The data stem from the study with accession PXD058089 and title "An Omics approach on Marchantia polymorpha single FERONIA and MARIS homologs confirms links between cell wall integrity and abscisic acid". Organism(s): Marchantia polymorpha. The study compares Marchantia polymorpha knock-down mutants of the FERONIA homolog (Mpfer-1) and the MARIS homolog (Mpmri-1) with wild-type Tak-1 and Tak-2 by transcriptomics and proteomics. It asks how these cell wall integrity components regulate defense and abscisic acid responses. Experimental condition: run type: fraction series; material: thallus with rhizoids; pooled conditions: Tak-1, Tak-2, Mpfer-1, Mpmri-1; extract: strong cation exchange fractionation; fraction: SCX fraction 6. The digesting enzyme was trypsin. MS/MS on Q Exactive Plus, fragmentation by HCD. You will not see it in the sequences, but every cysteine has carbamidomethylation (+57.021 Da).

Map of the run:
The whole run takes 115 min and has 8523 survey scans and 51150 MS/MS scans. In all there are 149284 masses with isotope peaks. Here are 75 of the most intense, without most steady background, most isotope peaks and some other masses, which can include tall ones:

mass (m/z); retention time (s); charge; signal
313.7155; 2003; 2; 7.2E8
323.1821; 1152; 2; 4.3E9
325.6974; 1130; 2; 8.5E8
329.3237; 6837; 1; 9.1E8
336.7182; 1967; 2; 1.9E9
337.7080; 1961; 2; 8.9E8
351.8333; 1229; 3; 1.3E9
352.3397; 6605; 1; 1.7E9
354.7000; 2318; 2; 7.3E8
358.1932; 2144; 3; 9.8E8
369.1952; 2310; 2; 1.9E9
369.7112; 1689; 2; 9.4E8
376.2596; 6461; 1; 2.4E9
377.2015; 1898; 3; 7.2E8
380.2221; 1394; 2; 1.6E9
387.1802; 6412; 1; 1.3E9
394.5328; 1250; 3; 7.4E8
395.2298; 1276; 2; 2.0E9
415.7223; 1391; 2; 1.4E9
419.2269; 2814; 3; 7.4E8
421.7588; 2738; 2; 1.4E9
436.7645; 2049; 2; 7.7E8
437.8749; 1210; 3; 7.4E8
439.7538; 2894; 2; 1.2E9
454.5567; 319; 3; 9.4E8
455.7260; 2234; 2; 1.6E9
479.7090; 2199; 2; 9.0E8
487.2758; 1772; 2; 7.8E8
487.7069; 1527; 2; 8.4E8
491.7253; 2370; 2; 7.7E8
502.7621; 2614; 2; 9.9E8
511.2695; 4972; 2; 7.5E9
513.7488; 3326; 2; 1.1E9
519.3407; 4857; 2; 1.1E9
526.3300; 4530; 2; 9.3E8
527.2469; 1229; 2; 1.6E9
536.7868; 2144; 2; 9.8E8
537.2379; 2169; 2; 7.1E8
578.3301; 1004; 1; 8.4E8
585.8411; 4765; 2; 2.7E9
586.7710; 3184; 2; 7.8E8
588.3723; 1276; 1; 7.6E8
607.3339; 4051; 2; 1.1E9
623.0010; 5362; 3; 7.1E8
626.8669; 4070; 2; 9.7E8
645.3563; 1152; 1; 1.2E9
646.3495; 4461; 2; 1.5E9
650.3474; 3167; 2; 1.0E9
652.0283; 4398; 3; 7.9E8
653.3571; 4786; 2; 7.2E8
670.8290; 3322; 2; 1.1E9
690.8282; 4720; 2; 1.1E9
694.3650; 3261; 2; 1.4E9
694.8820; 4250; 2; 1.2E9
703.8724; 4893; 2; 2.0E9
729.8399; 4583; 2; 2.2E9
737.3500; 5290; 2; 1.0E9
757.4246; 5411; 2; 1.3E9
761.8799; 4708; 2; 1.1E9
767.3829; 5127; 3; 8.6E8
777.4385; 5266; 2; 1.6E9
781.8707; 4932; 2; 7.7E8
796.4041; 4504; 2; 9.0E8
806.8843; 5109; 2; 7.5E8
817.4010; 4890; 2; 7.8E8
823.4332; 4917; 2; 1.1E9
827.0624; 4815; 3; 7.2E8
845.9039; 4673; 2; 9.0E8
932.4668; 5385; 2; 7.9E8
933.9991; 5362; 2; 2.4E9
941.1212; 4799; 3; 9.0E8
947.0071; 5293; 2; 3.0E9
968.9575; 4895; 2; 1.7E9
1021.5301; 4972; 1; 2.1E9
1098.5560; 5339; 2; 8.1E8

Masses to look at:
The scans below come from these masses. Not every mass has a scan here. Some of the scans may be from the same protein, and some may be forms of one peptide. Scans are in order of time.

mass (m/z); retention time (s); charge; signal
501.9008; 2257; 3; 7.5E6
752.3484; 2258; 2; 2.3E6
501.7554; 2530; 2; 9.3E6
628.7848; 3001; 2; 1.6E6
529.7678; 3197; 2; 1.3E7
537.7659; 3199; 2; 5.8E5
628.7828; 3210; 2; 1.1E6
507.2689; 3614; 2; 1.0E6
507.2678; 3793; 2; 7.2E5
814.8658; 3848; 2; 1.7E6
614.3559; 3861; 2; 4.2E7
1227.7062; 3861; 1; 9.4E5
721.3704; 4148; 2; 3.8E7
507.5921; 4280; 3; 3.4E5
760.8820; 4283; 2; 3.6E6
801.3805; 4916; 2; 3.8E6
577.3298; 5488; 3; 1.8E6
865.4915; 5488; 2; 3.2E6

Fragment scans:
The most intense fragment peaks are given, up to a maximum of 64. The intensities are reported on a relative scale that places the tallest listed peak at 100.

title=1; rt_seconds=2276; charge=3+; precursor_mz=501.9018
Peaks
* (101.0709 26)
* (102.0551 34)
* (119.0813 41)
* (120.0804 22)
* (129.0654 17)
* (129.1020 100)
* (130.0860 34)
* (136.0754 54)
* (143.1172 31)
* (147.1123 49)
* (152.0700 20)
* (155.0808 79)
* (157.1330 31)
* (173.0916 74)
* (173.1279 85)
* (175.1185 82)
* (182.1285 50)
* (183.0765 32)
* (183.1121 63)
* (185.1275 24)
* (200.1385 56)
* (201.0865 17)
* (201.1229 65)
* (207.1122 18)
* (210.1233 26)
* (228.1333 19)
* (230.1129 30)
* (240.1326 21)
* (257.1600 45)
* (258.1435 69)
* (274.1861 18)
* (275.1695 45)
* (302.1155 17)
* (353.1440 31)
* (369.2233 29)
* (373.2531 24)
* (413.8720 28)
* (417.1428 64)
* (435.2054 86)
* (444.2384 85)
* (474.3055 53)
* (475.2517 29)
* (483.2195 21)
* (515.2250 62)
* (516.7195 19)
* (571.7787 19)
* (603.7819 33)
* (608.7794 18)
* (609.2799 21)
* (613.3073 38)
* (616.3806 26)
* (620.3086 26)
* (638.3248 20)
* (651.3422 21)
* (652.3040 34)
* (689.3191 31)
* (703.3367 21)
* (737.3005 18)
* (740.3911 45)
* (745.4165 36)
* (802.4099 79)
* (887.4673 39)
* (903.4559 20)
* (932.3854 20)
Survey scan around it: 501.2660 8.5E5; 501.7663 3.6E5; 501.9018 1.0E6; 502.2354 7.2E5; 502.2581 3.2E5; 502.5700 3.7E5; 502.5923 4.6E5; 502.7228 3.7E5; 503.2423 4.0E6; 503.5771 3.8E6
Assigned peaks:
ion	m/z
y(1)	147.1123
y(2)	275.1695
y(7)	887.4673
y(7)²⁺	444.2384
y(10)²⁺	603.7819
y(11)²⁺	652.3040
y(11)³⁺	435.2054
b(2)	201.0865
y(1)-H2O	129.1020
y(1)-NH3	130.0860
y(2)-H2O	257.1600
y(2)-NH3	258.1435
y(10)-CH4SO²⁺	571.7787
y(11)-CH4SO²⁺	620.3086
b(2)-H2O	183.0765
a(1)	102.0551
a(2)	173.0916
internal PGM(ox)	302.1155
internal PGM(ox)D	417.1428
internal PFRPD	613.3073
Imm-Q	101.0709
Imm-F	120.0804
Possible peptides:
#1 EAPGM(ox)DPFRPDQK, probability 0.90
Protein: Zeta-carotene desaturase (Mp_5g14090, A0AAF6BI68)

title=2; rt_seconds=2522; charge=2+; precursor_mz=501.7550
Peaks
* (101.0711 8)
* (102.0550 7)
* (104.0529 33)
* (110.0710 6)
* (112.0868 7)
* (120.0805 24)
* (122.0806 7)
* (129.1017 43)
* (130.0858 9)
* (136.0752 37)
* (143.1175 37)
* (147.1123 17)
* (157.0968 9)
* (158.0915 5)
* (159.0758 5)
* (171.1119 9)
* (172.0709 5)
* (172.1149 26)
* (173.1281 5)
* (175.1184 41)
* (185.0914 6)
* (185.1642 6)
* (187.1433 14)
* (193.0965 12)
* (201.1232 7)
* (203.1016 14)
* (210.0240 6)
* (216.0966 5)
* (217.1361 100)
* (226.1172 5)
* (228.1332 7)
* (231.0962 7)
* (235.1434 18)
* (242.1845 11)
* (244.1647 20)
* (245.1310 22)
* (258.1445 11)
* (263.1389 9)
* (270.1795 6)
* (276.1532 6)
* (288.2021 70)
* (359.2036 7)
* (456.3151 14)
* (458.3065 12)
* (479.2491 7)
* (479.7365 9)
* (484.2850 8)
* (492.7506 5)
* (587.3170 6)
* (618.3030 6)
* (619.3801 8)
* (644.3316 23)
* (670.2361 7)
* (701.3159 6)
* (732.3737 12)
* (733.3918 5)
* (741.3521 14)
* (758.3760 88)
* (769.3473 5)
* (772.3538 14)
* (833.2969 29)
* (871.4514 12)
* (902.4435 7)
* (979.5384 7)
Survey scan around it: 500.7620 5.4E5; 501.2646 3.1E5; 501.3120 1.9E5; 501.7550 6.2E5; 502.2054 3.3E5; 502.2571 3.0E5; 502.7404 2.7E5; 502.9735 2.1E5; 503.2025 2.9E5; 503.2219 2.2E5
Assigned peaks:
ion	m/z
y(1)	175.1184
y(2)	288.2021
y(5)	587.3170
y(6)	644.3316
y(7)	758.3760
b(2)	245.1310
y(1)-NH3	158.0915
y(7)-NH3	741.3521
a(2)	217.1361
p-H2O²⁺	492.7506
internal SP-CO	157.0968
internal NG	172.0709
internal SP	185.0914
internal LN	228.1332
Imm-M	104.0529
Imm-R-NH3	112.0868
Possible peptides:
#1 MLNGSPDLR, probability 0.99
Protein: Zeta-carotene desaturase (Mp_5g14090, A0AAF6BI68)

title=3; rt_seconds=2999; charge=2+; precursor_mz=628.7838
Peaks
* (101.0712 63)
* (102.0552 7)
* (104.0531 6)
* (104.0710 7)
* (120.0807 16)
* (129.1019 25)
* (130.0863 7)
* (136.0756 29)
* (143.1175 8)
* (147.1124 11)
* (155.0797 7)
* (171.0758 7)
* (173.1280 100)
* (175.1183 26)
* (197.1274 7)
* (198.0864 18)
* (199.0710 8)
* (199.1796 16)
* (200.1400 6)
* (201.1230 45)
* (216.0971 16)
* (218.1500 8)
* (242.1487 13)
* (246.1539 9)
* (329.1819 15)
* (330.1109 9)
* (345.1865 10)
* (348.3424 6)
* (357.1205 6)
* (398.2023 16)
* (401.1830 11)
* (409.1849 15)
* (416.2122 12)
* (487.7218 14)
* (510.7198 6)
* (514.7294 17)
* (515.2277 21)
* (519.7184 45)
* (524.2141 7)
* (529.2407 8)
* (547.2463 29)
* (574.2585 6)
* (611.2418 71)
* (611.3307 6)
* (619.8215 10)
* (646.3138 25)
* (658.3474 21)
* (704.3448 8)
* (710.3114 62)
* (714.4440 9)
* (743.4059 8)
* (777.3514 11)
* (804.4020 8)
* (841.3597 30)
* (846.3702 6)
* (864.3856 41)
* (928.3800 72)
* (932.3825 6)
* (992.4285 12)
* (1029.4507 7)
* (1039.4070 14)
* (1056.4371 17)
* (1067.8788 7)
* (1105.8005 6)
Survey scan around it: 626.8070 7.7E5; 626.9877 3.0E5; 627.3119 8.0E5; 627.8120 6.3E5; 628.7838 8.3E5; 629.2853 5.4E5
Assigned peaks:
ion	m/z
y(1)	175.1183
y(3)	409.1849
y(4)	524.2141
y(5)	611.2418
y(6)	710.3114
y(7)	841.3597
y(8)	928.3800
y(9)	1056.4371
b(2)	201.1230
b(3)	329.1819
b(4)	416.2122
b(5)	547.2463
b(6)	646.3138
y(3)-CH4SO	345.1865
y(7)-CH4SO	777.3514
y(8)-CH4SO	864.3856
y(9)-NH3	1039.4070
y(9)-H2O²⁺	519.7184
b(4)-H2O	398.2023
b(5)-H2O	529.2407
a(2)	173.1280
internal QS-H2O	198.0864
internal QS	216.0971
internal LQ	242.1487
Imm-Q	101.0712
Imm-M	104.0531
Possible peptides:
#1 SLQSMVSDM(ox)SR, probability 0.99
Protein: Zeta-carotene desaturase (Mp_5g14090, A0AAF6BI68)

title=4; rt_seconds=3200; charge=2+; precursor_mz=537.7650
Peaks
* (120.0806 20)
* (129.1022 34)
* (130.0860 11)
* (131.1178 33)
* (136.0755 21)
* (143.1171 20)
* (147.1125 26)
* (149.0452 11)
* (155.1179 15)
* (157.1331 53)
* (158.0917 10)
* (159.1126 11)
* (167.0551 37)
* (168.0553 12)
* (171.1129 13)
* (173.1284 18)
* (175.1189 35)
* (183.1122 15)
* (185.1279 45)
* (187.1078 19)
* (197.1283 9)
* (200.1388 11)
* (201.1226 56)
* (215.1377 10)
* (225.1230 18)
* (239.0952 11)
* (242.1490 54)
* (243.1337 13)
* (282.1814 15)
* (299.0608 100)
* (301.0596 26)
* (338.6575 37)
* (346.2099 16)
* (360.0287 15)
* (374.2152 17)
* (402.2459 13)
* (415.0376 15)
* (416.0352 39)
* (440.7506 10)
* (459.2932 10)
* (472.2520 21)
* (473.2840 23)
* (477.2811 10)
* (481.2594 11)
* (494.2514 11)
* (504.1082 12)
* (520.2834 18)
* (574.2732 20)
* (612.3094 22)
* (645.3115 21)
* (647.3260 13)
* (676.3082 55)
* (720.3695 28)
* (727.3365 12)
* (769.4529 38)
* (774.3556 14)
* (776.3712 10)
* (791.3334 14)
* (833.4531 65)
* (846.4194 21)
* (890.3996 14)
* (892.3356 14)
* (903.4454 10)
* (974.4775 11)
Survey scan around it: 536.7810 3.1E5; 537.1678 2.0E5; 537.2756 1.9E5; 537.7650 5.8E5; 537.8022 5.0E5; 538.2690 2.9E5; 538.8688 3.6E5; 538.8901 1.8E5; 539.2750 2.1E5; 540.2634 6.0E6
Assigned peaks:
ion	m/z
y(1)	175.1189
y(6)	676.3082
y(6)²⁺	338.6575
y(7)	791.3334
y(8)	890.3996
b(2)	185.1279
y(1)-NH3	158.0917
y(6)-CH4SO	612.3094
y(7)-CH4SO	727.3365
a(2)	157.1331
Possible peptides:
#1 ALVDPEGAM(ox)R, probability 0.90
Protein: Zeta-carotene desaturase (Mp_5g14090, A0AAF6BI68)

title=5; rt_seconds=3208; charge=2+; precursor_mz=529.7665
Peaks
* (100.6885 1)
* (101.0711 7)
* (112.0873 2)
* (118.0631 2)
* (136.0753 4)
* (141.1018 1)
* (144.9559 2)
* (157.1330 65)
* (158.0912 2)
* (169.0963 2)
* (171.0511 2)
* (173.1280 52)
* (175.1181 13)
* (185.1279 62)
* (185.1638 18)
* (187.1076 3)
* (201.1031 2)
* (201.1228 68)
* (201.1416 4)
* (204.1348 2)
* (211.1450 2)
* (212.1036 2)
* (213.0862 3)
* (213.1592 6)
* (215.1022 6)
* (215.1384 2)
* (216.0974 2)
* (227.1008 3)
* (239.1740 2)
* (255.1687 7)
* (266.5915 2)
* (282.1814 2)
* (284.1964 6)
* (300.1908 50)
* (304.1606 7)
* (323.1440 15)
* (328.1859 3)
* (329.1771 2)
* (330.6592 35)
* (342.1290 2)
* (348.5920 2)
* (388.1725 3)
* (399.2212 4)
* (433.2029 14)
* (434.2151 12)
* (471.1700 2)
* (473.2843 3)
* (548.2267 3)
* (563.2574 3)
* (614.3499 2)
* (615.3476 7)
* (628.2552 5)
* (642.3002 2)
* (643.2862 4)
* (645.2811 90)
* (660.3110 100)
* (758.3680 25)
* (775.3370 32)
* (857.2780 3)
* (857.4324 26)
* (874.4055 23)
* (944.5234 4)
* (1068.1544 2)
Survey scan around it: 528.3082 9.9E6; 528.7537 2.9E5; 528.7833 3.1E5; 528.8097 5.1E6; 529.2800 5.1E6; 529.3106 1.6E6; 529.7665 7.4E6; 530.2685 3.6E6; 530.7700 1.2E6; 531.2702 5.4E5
Compared with scan 4, this peptide measures about 16.00 Da lighter. Shared peaks include that scan's b(2) and y(1). Moved by the same mass, divided by the ion's charge: that scan's y(6) to 660.3110, y(6)²⁺ to 330.6592, y(7) to 775.3370, y(8) to 874.4055.
Assigned peaks:
ion	m/z
y(1)	175.1181
y(4)	434.2151
y(5)	563.2574
y(6)	660.3110
y(6)²⁺	330.6592
y(7)	775.3370
y(7)²⁺	388.1725
y(8)	874.4055
b(2)	185.1279
b(3)	284.1964
b(4)	399.2212
y(1)-NH3	158.0912
y(6)-H2O	642.3002
y(6)-NH3	643.2862
a(2)	157.1330
internal LV-CO	185.1638
internal VD-CO	187.1076
internal DP	213.0862
internal LV	213.1592
internal VD	215.1022
internal PE	227.1008
internal LVD	328.1859
internal DPE	342.1290
Imm-R-NH3	112.0873
Possible peptides:
#1 ALVDPEGAMR, probability 0.99
Protein: Zeta-carotene desaturase (Mp_5g14090, A0AAF6BI68)
Another precursor seems to contribute: SLVIPDEER [z=2] - b(2) 201.1228, b(3) 300.1908, y(2) 304.1606, y(3) 433.2029, y(4) 548.2267, y(5) 645.2811, y(6) 758.3680, y(7) 857.4324

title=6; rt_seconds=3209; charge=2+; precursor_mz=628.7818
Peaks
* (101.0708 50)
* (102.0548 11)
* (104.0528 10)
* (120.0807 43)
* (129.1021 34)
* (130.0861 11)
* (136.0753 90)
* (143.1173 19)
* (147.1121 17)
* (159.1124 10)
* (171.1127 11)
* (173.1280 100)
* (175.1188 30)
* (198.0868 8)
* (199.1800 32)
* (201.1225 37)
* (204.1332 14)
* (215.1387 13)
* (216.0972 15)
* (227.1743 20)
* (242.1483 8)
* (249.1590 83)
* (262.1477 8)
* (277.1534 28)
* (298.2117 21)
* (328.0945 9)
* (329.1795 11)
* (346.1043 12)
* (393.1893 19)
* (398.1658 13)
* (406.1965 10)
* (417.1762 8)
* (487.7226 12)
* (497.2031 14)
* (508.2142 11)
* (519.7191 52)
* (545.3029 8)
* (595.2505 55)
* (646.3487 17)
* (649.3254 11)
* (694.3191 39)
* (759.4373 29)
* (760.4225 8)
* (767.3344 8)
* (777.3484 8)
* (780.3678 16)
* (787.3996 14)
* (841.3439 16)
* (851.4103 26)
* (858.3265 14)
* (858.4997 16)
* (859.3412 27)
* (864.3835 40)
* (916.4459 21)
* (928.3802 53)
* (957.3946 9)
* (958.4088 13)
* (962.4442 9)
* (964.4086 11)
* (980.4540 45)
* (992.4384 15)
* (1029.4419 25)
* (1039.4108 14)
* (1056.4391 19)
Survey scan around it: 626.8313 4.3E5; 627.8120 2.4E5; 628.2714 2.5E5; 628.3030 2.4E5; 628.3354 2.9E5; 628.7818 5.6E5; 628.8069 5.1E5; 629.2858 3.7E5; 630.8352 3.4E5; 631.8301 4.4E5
The same precursor as scan 3, but 4 min later. A modification may sit on another residue here, which would move the fragments between the two sites. Shared peaks include that scan's b(2), b(3), y(1), y(7), y(8) and y(9).
Assigned peaks:
ion	m/z
y(1)	175.1188
y(2)	262.1477
y(3)	393.1893
y(4)	508.2142
y(5)	595.2505
y(6)	694.3191
y(7)	841.3439
y(8)	928.3802
y(9)	1056.4391
b(2)	201.1225
b(3)	329.1795
b(8)	864.3835
y(7)-CH4SO	777.3484
y(9)-CH4SO	992.4384
y(9)-NH3	1039.4108
y(9)-H2O²⁺	519.7191
a(2)	173.1280
Imm-Q	101.0708
Imm-M	104.0528
Possible peptides:
#1 SLQSM(ox)VSDMSR, probability 0.99
Protein: Zeta-carotene desaturase (Mp_5g14090, A0AAF6BI68)

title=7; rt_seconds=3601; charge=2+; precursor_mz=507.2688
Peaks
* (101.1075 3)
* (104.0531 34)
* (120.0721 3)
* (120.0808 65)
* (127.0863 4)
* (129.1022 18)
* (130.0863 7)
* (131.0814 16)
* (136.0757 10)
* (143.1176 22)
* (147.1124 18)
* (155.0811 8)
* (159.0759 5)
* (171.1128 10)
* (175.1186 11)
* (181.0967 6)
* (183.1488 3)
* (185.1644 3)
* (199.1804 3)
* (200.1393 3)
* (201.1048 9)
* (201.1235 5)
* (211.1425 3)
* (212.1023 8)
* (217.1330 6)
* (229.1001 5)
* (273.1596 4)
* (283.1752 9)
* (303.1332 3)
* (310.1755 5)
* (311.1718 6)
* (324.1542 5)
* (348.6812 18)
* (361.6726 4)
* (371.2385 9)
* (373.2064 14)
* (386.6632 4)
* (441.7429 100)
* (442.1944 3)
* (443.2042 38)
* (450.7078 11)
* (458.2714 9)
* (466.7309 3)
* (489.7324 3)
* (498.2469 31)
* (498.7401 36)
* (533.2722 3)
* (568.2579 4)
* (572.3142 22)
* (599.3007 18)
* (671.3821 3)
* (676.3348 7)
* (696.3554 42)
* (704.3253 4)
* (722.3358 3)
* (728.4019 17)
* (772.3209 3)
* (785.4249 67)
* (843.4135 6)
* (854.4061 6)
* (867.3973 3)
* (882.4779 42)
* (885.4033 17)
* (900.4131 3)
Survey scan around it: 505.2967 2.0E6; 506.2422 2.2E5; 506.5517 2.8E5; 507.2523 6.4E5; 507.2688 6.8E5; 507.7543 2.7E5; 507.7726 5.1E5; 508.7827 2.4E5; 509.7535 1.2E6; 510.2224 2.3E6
Assigned peaks:
ion	m/z
y(1)	147.1124
y(3)	373.2064
y(5)	599.3007
y(6)	696.3554
y(6)²⁺	348.6812
y(7)	843.4135
b(2)	171.1128
y(1)-H2O	129.1022
y(1)-NH3	130.0863
a(2)	143.1176
internal PPE	324.1542
Imm-K	101.1075
Imm-F	120.0808
Possible peptides:
#1 GLFPPEPEK, probability 0.80
Protein: Zeta-carotene desaturase (Mp_5g14090, A0AAF6BI68), if the peptide is right

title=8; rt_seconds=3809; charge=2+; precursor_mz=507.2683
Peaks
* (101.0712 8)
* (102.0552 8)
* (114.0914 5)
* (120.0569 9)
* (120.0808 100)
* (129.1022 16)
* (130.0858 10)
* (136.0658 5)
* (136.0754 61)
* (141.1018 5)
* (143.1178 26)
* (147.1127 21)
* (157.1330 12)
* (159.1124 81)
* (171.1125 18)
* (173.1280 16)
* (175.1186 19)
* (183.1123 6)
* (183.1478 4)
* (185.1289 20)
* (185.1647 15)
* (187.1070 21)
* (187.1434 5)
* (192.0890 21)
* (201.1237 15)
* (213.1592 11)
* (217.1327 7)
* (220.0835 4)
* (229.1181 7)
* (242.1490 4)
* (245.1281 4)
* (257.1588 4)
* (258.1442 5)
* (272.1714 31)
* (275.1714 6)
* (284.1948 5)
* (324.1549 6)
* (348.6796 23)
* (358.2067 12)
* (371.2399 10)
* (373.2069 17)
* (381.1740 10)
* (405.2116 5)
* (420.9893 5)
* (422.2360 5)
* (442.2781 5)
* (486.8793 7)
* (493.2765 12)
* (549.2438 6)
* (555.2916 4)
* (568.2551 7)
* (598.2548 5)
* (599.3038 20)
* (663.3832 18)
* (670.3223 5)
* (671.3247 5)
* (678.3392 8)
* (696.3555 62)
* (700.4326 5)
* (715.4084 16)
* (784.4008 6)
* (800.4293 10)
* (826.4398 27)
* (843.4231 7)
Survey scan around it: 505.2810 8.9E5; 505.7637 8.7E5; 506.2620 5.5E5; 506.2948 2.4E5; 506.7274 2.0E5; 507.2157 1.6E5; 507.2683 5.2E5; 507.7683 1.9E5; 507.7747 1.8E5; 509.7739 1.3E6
Assigned peaks:
ion	m/z
y(1)	147.1127
y(3)	373.2069
y(5)	599.3038
y(6)	696.3555
y(6)²⁺	348.6796
y(7)	843.4231
b(2)	171.1125
y(1)-H2O	129.1022
y(1)-NH3	130.0858
y(2)-H2O	258.1442
y(6)-H2O	678.3392
a(2)	143.1178
internal PPE	324.1549
Imm-E	102.0552
Imm-F	120.0808
Possible peptides:
#1 GLFPPEPEK, probability 0.85
Protein: Zeta-carotene desaturase (Mp_5g14090, A0AAF6BI68)

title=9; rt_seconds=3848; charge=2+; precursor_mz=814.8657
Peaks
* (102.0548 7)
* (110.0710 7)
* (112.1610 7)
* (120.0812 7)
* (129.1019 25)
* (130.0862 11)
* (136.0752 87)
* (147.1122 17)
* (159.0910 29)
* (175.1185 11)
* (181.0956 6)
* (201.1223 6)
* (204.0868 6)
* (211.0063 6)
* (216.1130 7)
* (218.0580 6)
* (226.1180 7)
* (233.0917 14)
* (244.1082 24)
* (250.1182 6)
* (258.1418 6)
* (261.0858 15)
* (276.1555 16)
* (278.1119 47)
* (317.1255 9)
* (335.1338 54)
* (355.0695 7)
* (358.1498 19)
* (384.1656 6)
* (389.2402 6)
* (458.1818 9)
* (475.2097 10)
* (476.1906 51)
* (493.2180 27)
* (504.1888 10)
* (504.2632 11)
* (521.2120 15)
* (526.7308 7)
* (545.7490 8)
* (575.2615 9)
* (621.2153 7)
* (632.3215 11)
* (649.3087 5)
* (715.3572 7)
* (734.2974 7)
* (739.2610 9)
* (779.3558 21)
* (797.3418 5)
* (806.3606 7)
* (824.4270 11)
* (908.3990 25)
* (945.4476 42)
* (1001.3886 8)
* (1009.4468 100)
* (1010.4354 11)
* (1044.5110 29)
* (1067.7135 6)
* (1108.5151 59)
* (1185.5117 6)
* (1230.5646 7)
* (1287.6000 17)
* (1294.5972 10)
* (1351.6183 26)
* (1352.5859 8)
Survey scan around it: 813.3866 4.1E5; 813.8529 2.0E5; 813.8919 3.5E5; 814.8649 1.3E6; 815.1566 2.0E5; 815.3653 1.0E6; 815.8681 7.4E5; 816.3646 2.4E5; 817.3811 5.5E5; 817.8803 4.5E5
Assigned peaks:
ion	m/z
y(1)	147.1122
y(2)	276.1555
y(3)	389.2402
y(4)	504.2632
y(5)	632.3215
y(6)	779.3558
y(7)	908.3990
y(8)	1009.4468
y(9)	1108.5151
y(10)	1294.5972
y(11)	1351.6183
b(2)	278.1119
b(3)	335.1338
b(4)	521.2120
y(1)-H2O	129.1019
y(1)-NH3	130.0862
y(2)-H2O	258.1418
y(6)-CH4SO	715.3572
y(8)-CH4SO	945.4476
y(9)-CH4SO	1044.5110
y(9)-H2O²⁺	545.7490
b(2)-NH3	261.0858
b(3)-H2O	317.1255
b(4)-NH3	504.1888
a(2)	250.1182
a(4)	493.2180
p-NH3²⁺	806.3606
internal VT	201.1223
internal GW-CO	216.1130
internal GW	244.1082
internal NGW	358.1498
Imm-E	102.0548
Imm-Y	136.0752
Imm-W	159.0910
Possible peptides:
#1 YNGWVTEM(ox)QDIEK, probability 0.99
Protein: Zeta-carotene desaturase (Mp_5g14090, A0AAF6BI68)

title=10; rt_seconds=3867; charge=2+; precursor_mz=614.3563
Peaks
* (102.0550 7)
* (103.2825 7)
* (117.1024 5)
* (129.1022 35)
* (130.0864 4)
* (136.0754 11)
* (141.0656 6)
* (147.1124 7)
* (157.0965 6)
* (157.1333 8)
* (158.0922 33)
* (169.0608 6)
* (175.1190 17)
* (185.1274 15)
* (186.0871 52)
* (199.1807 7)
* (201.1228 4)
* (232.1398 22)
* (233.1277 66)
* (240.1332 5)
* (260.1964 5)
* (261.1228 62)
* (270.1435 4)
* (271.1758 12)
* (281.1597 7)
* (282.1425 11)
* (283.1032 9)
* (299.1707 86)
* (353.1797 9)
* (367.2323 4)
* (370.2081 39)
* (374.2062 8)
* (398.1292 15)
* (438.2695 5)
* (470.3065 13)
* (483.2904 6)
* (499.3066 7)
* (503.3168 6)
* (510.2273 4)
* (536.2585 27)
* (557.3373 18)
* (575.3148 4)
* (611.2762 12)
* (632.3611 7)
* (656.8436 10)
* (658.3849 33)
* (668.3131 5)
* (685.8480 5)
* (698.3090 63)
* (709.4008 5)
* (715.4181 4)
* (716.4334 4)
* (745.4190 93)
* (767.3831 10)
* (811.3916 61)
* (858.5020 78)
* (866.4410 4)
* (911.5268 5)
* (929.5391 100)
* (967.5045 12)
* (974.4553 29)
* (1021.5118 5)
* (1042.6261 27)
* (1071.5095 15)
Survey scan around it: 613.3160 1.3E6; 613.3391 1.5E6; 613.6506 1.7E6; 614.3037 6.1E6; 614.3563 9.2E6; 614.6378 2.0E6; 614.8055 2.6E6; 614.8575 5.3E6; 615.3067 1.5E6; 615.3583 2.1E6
Assigned peaks:
ion	m/z
y(1)	175.1190
y(4)	470.3065
y(5)	557.3373
y(6)	658.3849
y(7)	745.4190
y(8)	858.5020
y(9)	929.5391
y(10)	1042.6261
b(2)	186.0871
b(3)	299.1707
b(4)	370.2081
b(5)	483.2904
y(9)-H2O	911.5268
b(2)-NH3	169.0608
b(3)-H2O	281.1597
b(3)-NH3	282.1425
b(4)-NH3	353.1797
a(2)	158.0922
a(3)	271.1758
internal AL-CO	157.1333
internal AL	185.1274
internal LS	201.1228
Possible peptides:
#1 NALALSTSPVVR, probability 0.99
Protein: Zeta-carotene desaturase (Mp_5g14090, A0AAF6BI68)
Another precursor seems to contribute: GVPYISTYDGR [z=2] - b(2) 157.0965, y(2) 232.1398, y(4) 510.2273, y(5) 611.2762, y(6) 698.3090, y(7) 811.3916, y(8) 974.4553, y(9) 1071.5095

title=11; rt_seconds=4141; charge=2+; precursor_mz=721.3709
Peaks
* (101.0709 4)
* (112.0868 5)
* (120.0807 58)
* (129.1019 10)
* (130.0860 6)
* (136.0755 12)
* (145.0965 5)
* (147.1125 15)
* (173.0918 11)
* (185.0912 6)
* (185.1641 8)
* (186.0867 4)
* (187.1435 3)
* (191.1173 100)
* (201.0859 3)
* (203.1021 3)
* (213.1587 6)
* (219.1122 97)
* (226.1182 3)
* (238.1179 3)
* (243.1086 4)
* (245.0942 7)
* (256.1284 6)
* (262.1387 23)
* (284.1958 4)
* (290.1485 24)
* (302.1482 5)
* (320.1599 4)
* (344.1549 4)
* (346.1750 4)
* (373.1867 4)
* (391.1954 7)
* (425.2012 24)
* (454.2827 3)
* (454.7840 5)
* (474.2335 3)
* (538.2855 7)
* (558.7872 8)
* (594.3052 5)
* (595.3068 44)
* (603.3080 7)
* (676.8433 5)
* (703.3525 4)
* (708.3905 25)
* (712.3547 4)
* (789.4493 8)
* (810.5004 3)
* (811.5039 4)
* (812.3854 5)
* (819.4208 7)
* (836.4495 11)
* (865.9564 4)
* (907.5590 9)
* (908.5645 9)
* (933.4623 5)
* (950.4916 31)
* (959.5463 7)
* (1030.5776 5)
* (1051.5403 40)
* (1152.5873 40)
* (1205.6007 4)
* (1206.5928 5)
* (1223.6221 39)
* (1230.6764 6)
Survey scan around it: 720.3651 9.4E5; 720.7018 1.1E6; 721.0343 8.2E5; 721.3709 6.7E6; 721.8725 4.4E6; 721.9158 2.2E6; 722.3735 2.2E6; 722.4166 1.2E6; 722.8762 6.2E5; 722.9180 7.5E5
Assigned peaks:
ion	m/z
y(1)	147.1125
y(2)	262.1387
y(3)	425.2012
y(4)	538.2855
y(5)	595.3068
y(6)	708.3905
y(7)	836.4495
y(8)	950.4916
y(9)	1051.5403
y(10)	1152.5873
y(11)	1223.6221
b(2)	219.1122
b(3)	290.1485
b(4)	391.1954
y(1)-H2O	129.1019
y(1)-NH3	130.0860
y(7)-NH3	819.4208
y(8)-NH3	933.4623
y(11)-NH3	1206.5928
y(11)-H2O²⁺	603.3080
y(12)-H2O²⁺	676.8433
b(4)-H2O	373.1867
b(5)-H2O	474.2335
a(2)	191.1173
internal AT-CO	145.0965
internal AT	173.0918
internal TT-H2O	185.0912
internal TT	203.1021
internal NQ	243.1086
internal LGL	284.1958
internal FAT-H2O	302.1482
internal FAT	320.1599
internal TNQ	344.1549
Imm-Q	101.0709
Imm-F	120.0807
Imm-Y	136.0755
Possible peptides:
#1 AFATTNQLGLYDK, probability 0.99
Protein: Zeta-carotene desaturase (Mp_5g14090, A0AAF6BI68)

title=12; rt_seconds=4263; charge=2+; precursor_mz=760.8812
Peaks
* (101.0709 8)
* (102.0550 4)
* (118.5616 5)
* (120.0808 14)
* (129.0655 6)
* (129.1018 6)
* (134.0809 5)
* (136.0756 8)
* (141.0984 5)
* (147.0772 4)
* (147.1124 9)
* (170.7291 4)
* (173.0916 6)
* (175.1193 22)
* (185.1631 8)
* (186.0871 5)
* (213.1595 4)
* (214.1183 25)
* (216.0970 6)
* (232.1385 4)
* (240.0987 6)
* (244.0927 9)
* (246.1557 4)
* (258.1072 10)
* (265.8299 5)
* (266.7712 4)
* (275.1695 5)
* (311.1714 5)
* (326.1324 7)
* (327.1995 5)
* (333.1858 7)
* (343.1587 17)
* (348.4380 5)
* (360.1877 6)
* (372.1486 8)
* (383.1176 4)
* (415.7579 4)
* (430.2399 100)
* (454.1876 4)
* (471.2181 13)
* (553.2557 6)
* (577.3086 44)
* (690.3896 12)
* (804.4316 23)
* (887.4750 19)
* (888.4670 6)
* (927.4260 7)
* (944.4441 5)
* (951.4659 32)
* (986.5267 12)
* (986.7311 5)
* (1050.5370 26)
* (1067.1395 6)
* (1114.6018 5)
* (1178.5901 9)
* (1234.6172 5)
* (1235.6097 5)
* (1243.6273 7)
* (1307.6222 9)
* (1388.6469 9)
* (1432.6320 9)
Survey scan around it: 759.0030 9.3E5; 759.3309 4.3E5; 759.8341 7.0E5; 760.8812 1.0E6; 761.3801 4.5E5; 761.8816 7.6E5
Assigned peaks:
ion	m/z
y(1)	175.1193
y(2)	246.1557
y(3)	333.1858
y(4)	430.2399
y(5)	577.3086
y(6)	690.3896
y(7)	804.4316
y(8)	951.4659
y(9)	1050.5370
y(10)	1178.5901
y(11)	1307.6222
b(2)	214.1183
b(3)	343.1587
b(4)	471.2181
b(8)	944.4441
y(10)-CH4SO	1114.6018
b(3)-NH3	326.1324
b(4)-NH3	454.1876
b(5)-NH3	553.2557
b(8)-NH3	927.4260
internal NE-CO	216.0970
internal EQ-H2O	240.0987
internal NE	244.0927
internal EQ	258.1072
internal NEQ	372.1486
Imm-Q	101.0709
Imm-E	102.0550
Imm-F	120.0808
Possible peptides:
#1 VNEQVM(ox)NLFPSAR, probability 0.99
Protein: Zeta-carotene desaturase (Mp_5g14090, A0AAF6BI68)

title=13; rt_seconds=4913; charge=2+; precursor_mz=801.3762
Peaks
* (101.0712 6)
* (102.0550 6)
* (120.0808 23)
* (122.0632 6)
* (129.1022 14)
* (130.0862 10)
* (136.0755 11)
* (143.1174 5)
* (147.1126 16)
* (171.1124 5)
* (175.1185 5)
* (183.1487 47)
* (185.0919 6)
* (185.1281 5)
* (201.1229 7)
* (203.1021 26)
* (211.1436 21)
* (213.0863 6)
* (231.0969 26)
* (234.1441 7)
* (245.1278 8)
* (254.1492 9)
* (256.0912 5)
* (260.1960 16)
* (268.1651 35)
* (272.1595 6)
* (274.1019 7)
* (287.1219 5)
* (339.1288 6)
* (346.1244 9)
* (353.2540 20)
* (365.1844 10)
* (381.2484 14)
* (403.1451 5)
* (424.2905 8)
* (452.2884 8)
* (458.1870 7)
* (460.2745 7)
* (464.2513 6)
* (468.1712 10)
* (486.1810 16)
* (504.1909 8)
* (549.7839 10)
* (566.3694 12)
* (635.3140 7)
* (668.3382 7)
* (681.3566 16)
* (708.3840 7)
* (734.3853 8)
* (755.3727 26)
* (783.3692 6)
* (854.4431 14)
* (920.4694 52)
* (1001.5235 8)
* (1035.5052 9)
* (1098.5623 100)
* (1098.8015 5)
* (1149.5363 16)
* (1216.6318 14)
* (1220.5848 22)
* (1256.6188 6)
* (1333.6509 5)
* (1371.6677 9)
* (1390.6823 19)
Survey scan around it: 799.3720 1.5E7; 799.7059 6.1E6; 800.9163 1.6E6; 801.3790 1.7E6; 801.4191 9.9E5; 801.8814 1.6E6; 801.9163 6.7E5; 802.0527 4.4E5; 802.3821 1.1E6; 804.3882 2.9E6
Assigned peaks:
ion	m/z
y(1)	147.1126
y(2)	234.1441
y(3)	365.1844
y(4)	464.2513
y(6)	668.3382
y(7)	755.3727
y(8)	854.4431
y(10)	1098.5623
y(10)²⁺	549.7839
y(12)	1256.6188
y(13)	1371.6677
b(2)	231.0969
b(3)	346.1244
b(4)	403.1451
b(5)	504.1909
y(1)-H2O	129.1022
y(1)-NH3	130.0862
b(2)-H2O	213.0863
b(5)-H2O	486.1810
a(2)	203.1021
internal PF	245.1278
internal DGT-H2O	256.0912
internal DGT	274.1019
internal PFVSGF	635.3140
Imm-E	102.0550
Imm-F	120.0808
Possible peptides:
#1 TEDGTPFVSGFVMSK, probability 0.99
Protein: Zeta-carotene desaturase (Mp_5g14090, A0AAF6BI68)

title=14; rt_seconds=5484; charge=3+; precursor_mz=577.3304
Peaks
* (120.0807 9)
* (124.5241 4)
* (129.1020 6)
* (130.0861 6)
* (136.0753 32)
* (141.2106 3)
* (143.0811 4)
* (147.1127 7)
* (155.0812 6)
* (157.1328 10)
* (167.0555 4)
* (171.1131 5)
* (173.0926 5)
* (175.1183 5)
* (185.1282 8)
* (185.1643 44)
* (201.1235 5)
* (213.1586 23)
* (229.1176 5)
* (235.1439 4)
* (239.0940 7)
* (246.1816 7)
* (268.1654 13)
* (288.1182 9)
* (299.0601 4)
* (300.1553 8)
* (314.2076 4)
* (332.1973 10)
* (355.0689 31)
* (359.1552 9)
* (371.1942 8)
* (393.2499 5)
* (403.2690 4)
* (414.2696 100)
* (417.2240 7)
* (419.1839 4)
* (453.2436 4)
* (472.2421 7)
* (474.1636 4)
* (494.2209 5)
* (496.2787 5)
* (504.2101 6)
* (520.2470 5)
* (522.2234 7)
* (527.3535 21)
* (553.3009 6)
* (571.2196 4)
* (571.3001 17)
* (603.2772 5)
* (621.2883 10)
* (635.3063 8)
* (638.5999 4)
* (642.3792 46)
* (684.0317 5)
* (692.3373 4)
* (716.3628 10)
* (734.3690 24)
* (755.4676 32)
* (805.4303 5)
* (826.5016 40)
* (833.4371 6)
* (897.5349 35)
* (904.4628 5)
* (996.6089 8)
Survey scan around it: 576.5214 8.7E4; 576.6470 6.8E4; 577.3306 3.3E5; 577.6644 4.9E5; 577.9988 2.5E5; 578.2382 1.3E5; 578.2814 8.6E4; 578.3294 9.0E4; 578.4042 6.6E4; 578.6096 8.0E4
Assigned peaks:
ion	m/z
y(1)	147.1127
y(4)	414.2696
y(5)	527.3535
y(6)	642.3792
y(7)	755.4676
y(8)	826.5016
y(9)	897.5349
y(10)	996.6089
b(2)	213.1586
b(3)	314.2076
b(6)	571.3001
b(7)	734.3690
b(8)	833.4371
b(9)	904.4628
y(1)-H2O	129.1020
y(1)-NH3	130.0861
b(6)-H2O	553.3009
b(7)-H2O	716.3628
a(2)	185.1643
internal AA	143.0811
internal PG	155.0812
internal AL-CO	157.1328
internal VA	171.1131
internal TA	173.0926
internal AL	185.1282
internal VT	201.1235
internal LD	229.1176
internal IPG	268.1654
internal TAD	288.1182
internal ALD	300.1553
internal TADA	359.1552
internal AALD	371.1942
Imm-Y	136.0753
Possible peptides:
#1 IVTADAYVAALDIPGIK, probability 0.99
Protein: Zeta-carotene desaturase (Mp_5g14090, A0AAF6BI68)

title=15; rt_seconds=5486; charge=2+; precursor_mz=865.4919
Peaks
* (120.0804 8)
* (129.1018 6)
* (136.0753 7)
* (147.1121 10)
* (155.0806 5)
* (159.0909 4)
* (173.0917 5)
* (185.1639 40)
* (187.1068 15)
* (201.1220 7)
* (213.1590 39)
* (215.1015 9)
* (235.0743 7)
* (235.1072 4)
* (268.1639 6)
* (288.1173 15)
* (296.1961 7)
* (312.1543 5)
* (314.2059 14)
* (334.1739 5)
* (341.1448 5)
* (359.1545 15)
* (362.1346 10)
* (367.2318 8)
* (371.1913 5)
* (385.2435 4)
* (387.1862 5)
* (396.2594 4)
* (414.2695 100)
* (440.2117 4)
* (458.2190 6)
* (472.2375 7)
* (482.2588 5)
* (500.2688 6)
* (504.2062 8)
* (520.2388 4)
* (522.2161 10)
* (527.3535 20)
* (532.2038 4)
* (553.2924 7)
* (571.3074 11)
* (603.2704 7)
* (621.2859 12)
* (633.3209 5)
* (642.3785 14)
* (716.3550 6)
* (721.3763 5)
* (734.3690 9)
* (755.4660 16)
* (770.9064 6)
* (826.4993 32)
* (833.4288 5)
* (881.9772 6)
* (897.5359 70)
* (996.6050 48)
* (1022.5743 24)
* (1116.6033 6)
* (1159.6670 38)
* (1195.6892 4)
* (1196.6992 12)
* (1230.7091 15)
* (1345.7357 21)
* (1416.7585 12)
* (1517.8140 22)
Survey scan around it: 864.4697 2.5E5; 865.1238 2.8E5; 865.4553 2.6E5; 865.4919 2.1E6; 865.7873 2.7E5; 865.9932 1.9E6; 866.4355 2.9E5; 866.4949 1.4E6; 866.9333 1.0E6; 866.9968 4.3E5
The same neutral mass as scan 14, at another charge and at about the same time. Shared peaks include scan 14's y(1), y(4), y(5), y(6), y(7), y(8), y(9) and y(10).
Assigned peaks:
ion	m/z
y(1)	147.1121
y(4)	414.2695
y(5)	527.3535
y(6)	642.3785
y(7)	755.4660
y(8)	826.4993
y(9)	897.5359
y(10)	996.6050
y(11)	1159.6670
y(12)	1230.7091
y(13)	1345.7357
y(14)	1416.7585
y(15)	1517.8140
b(2)	213.1590
b(3)	314.2059
b(4)	385.2435
b(5)	500.2688
b(6)	571.3074
b(7)	734.3690
b(8)	833.4288
y(1)-H2O	129.1018
y(4)-H2O	396.2594
b(3)-H2O	296.1961
b(4)-H2O	367.2318
b(5)-H2O	482.2588
b(6)-H2O	553.2924
b(7)-H2O	716.3550
a(2)	185.1639
internal PG	155.0806
internal TA	173.0917
internal VT	201.1220
internal AY	235.1072
internal IPG	268.1639
internal TAD	288.1173
internal AYV	334.1739
internal TADA	359.1545
internal AALD	371.1913
internal VTAD	387.1862
Imm-Y	136.0753
Possible peptides:
#1 IVTADAYVAALDIPGIK, probability 0.99
Protein: Zeta-carotene desaturase (Mp_5g14090, A0AAF6BI68)

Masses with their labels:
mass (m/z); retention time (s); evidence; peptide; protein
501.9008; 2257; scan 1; EAPGM(ox)DPFRPDQK; Zeta-carotene desaturase (A0AAF6BI68)
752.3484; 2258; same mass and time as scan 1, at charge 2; EAPGM(ox)DPFRPDQK; Zeta-carotene desaturase (A0AAF6BI68)
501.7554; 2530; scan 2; MLNGSPDLR; Zeta-carotene desaturase (A0AAF6BI68)
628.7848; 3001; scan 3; SLQSMVSDM(ox)SR; Zeta-carotene desaturase (A0AAF6BI68)
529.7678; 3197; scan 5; ALVDPEGAMR; Zeta-carotene desaturase (A0AAF6BI68)
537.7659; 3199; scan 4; ALVDPEGAM(ox)R; Zeta-carotene desaturase (A0AAF6BI68)
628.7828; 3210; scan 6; SLQSM(ox)VSDMSR; Zeta-carotene desaturase (A0AAF6BI68)
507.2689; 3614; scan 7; GLFPPEPEK (uncertain); Zeta-carotene desaturase (A0AAF6BI68), if the peptide is right
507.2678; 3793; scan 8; GLFPPEPEK; Zeta-carotene desaturase (A0AAF6BI68)
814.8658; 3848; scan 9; YNGWVTEM(ox)QDIEK; Zeta-carotene desaturase (A0AAF6BI68)
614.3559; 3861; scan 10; NALALSTSPVVR; Zeta-carotene desaturase (A0AAF6BI68)
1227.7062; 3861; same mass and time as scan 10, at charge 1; NALALSTSPVVR; Zeta-carotene desaturase (A0AAF6BI68)
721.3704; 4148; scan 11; AFATTNQLGLYDK; Zeta-carotene desaturase (A0AAF6BI68)
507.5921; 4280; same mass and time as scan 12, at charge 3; VNEQVM(ox)NLFPSAR; Zeta-carotene desaturase (A0AAF6BI68)
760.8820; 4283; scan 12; VNEQVM(ox)NLFPSAR; Zeta-carotene desaturase (A0AAF6BI68)
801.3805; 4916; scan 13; TEDGTPFVSGFVMSK; Zeta-carotene desaturase (A0AAF6BI68)
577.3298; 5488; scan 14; IVTADAYVAALDIPGIK; Zeta-carotene desaturase (A0AAF6BI68)
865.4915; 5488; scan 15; IVTADAYVAALDIPGIK; Zeta-carotene desaturase (A0AAF6BI68)

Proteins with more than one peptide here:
- Scans 1, 2, 3, 4, 5, 6, 8, 9, 10, 11, 12, 13, 14 and 15: 11 peptides of Zeta-carotene desaturase (Mp_5g14090, A0AAF6BI68). These scans cover residues 66-76, 81-89, 205-217, 220-241, 307-315, 345-359, 365-381, 412-424, 490-502 and 521-533 of its 608 residues. Scan 7 may belong here too.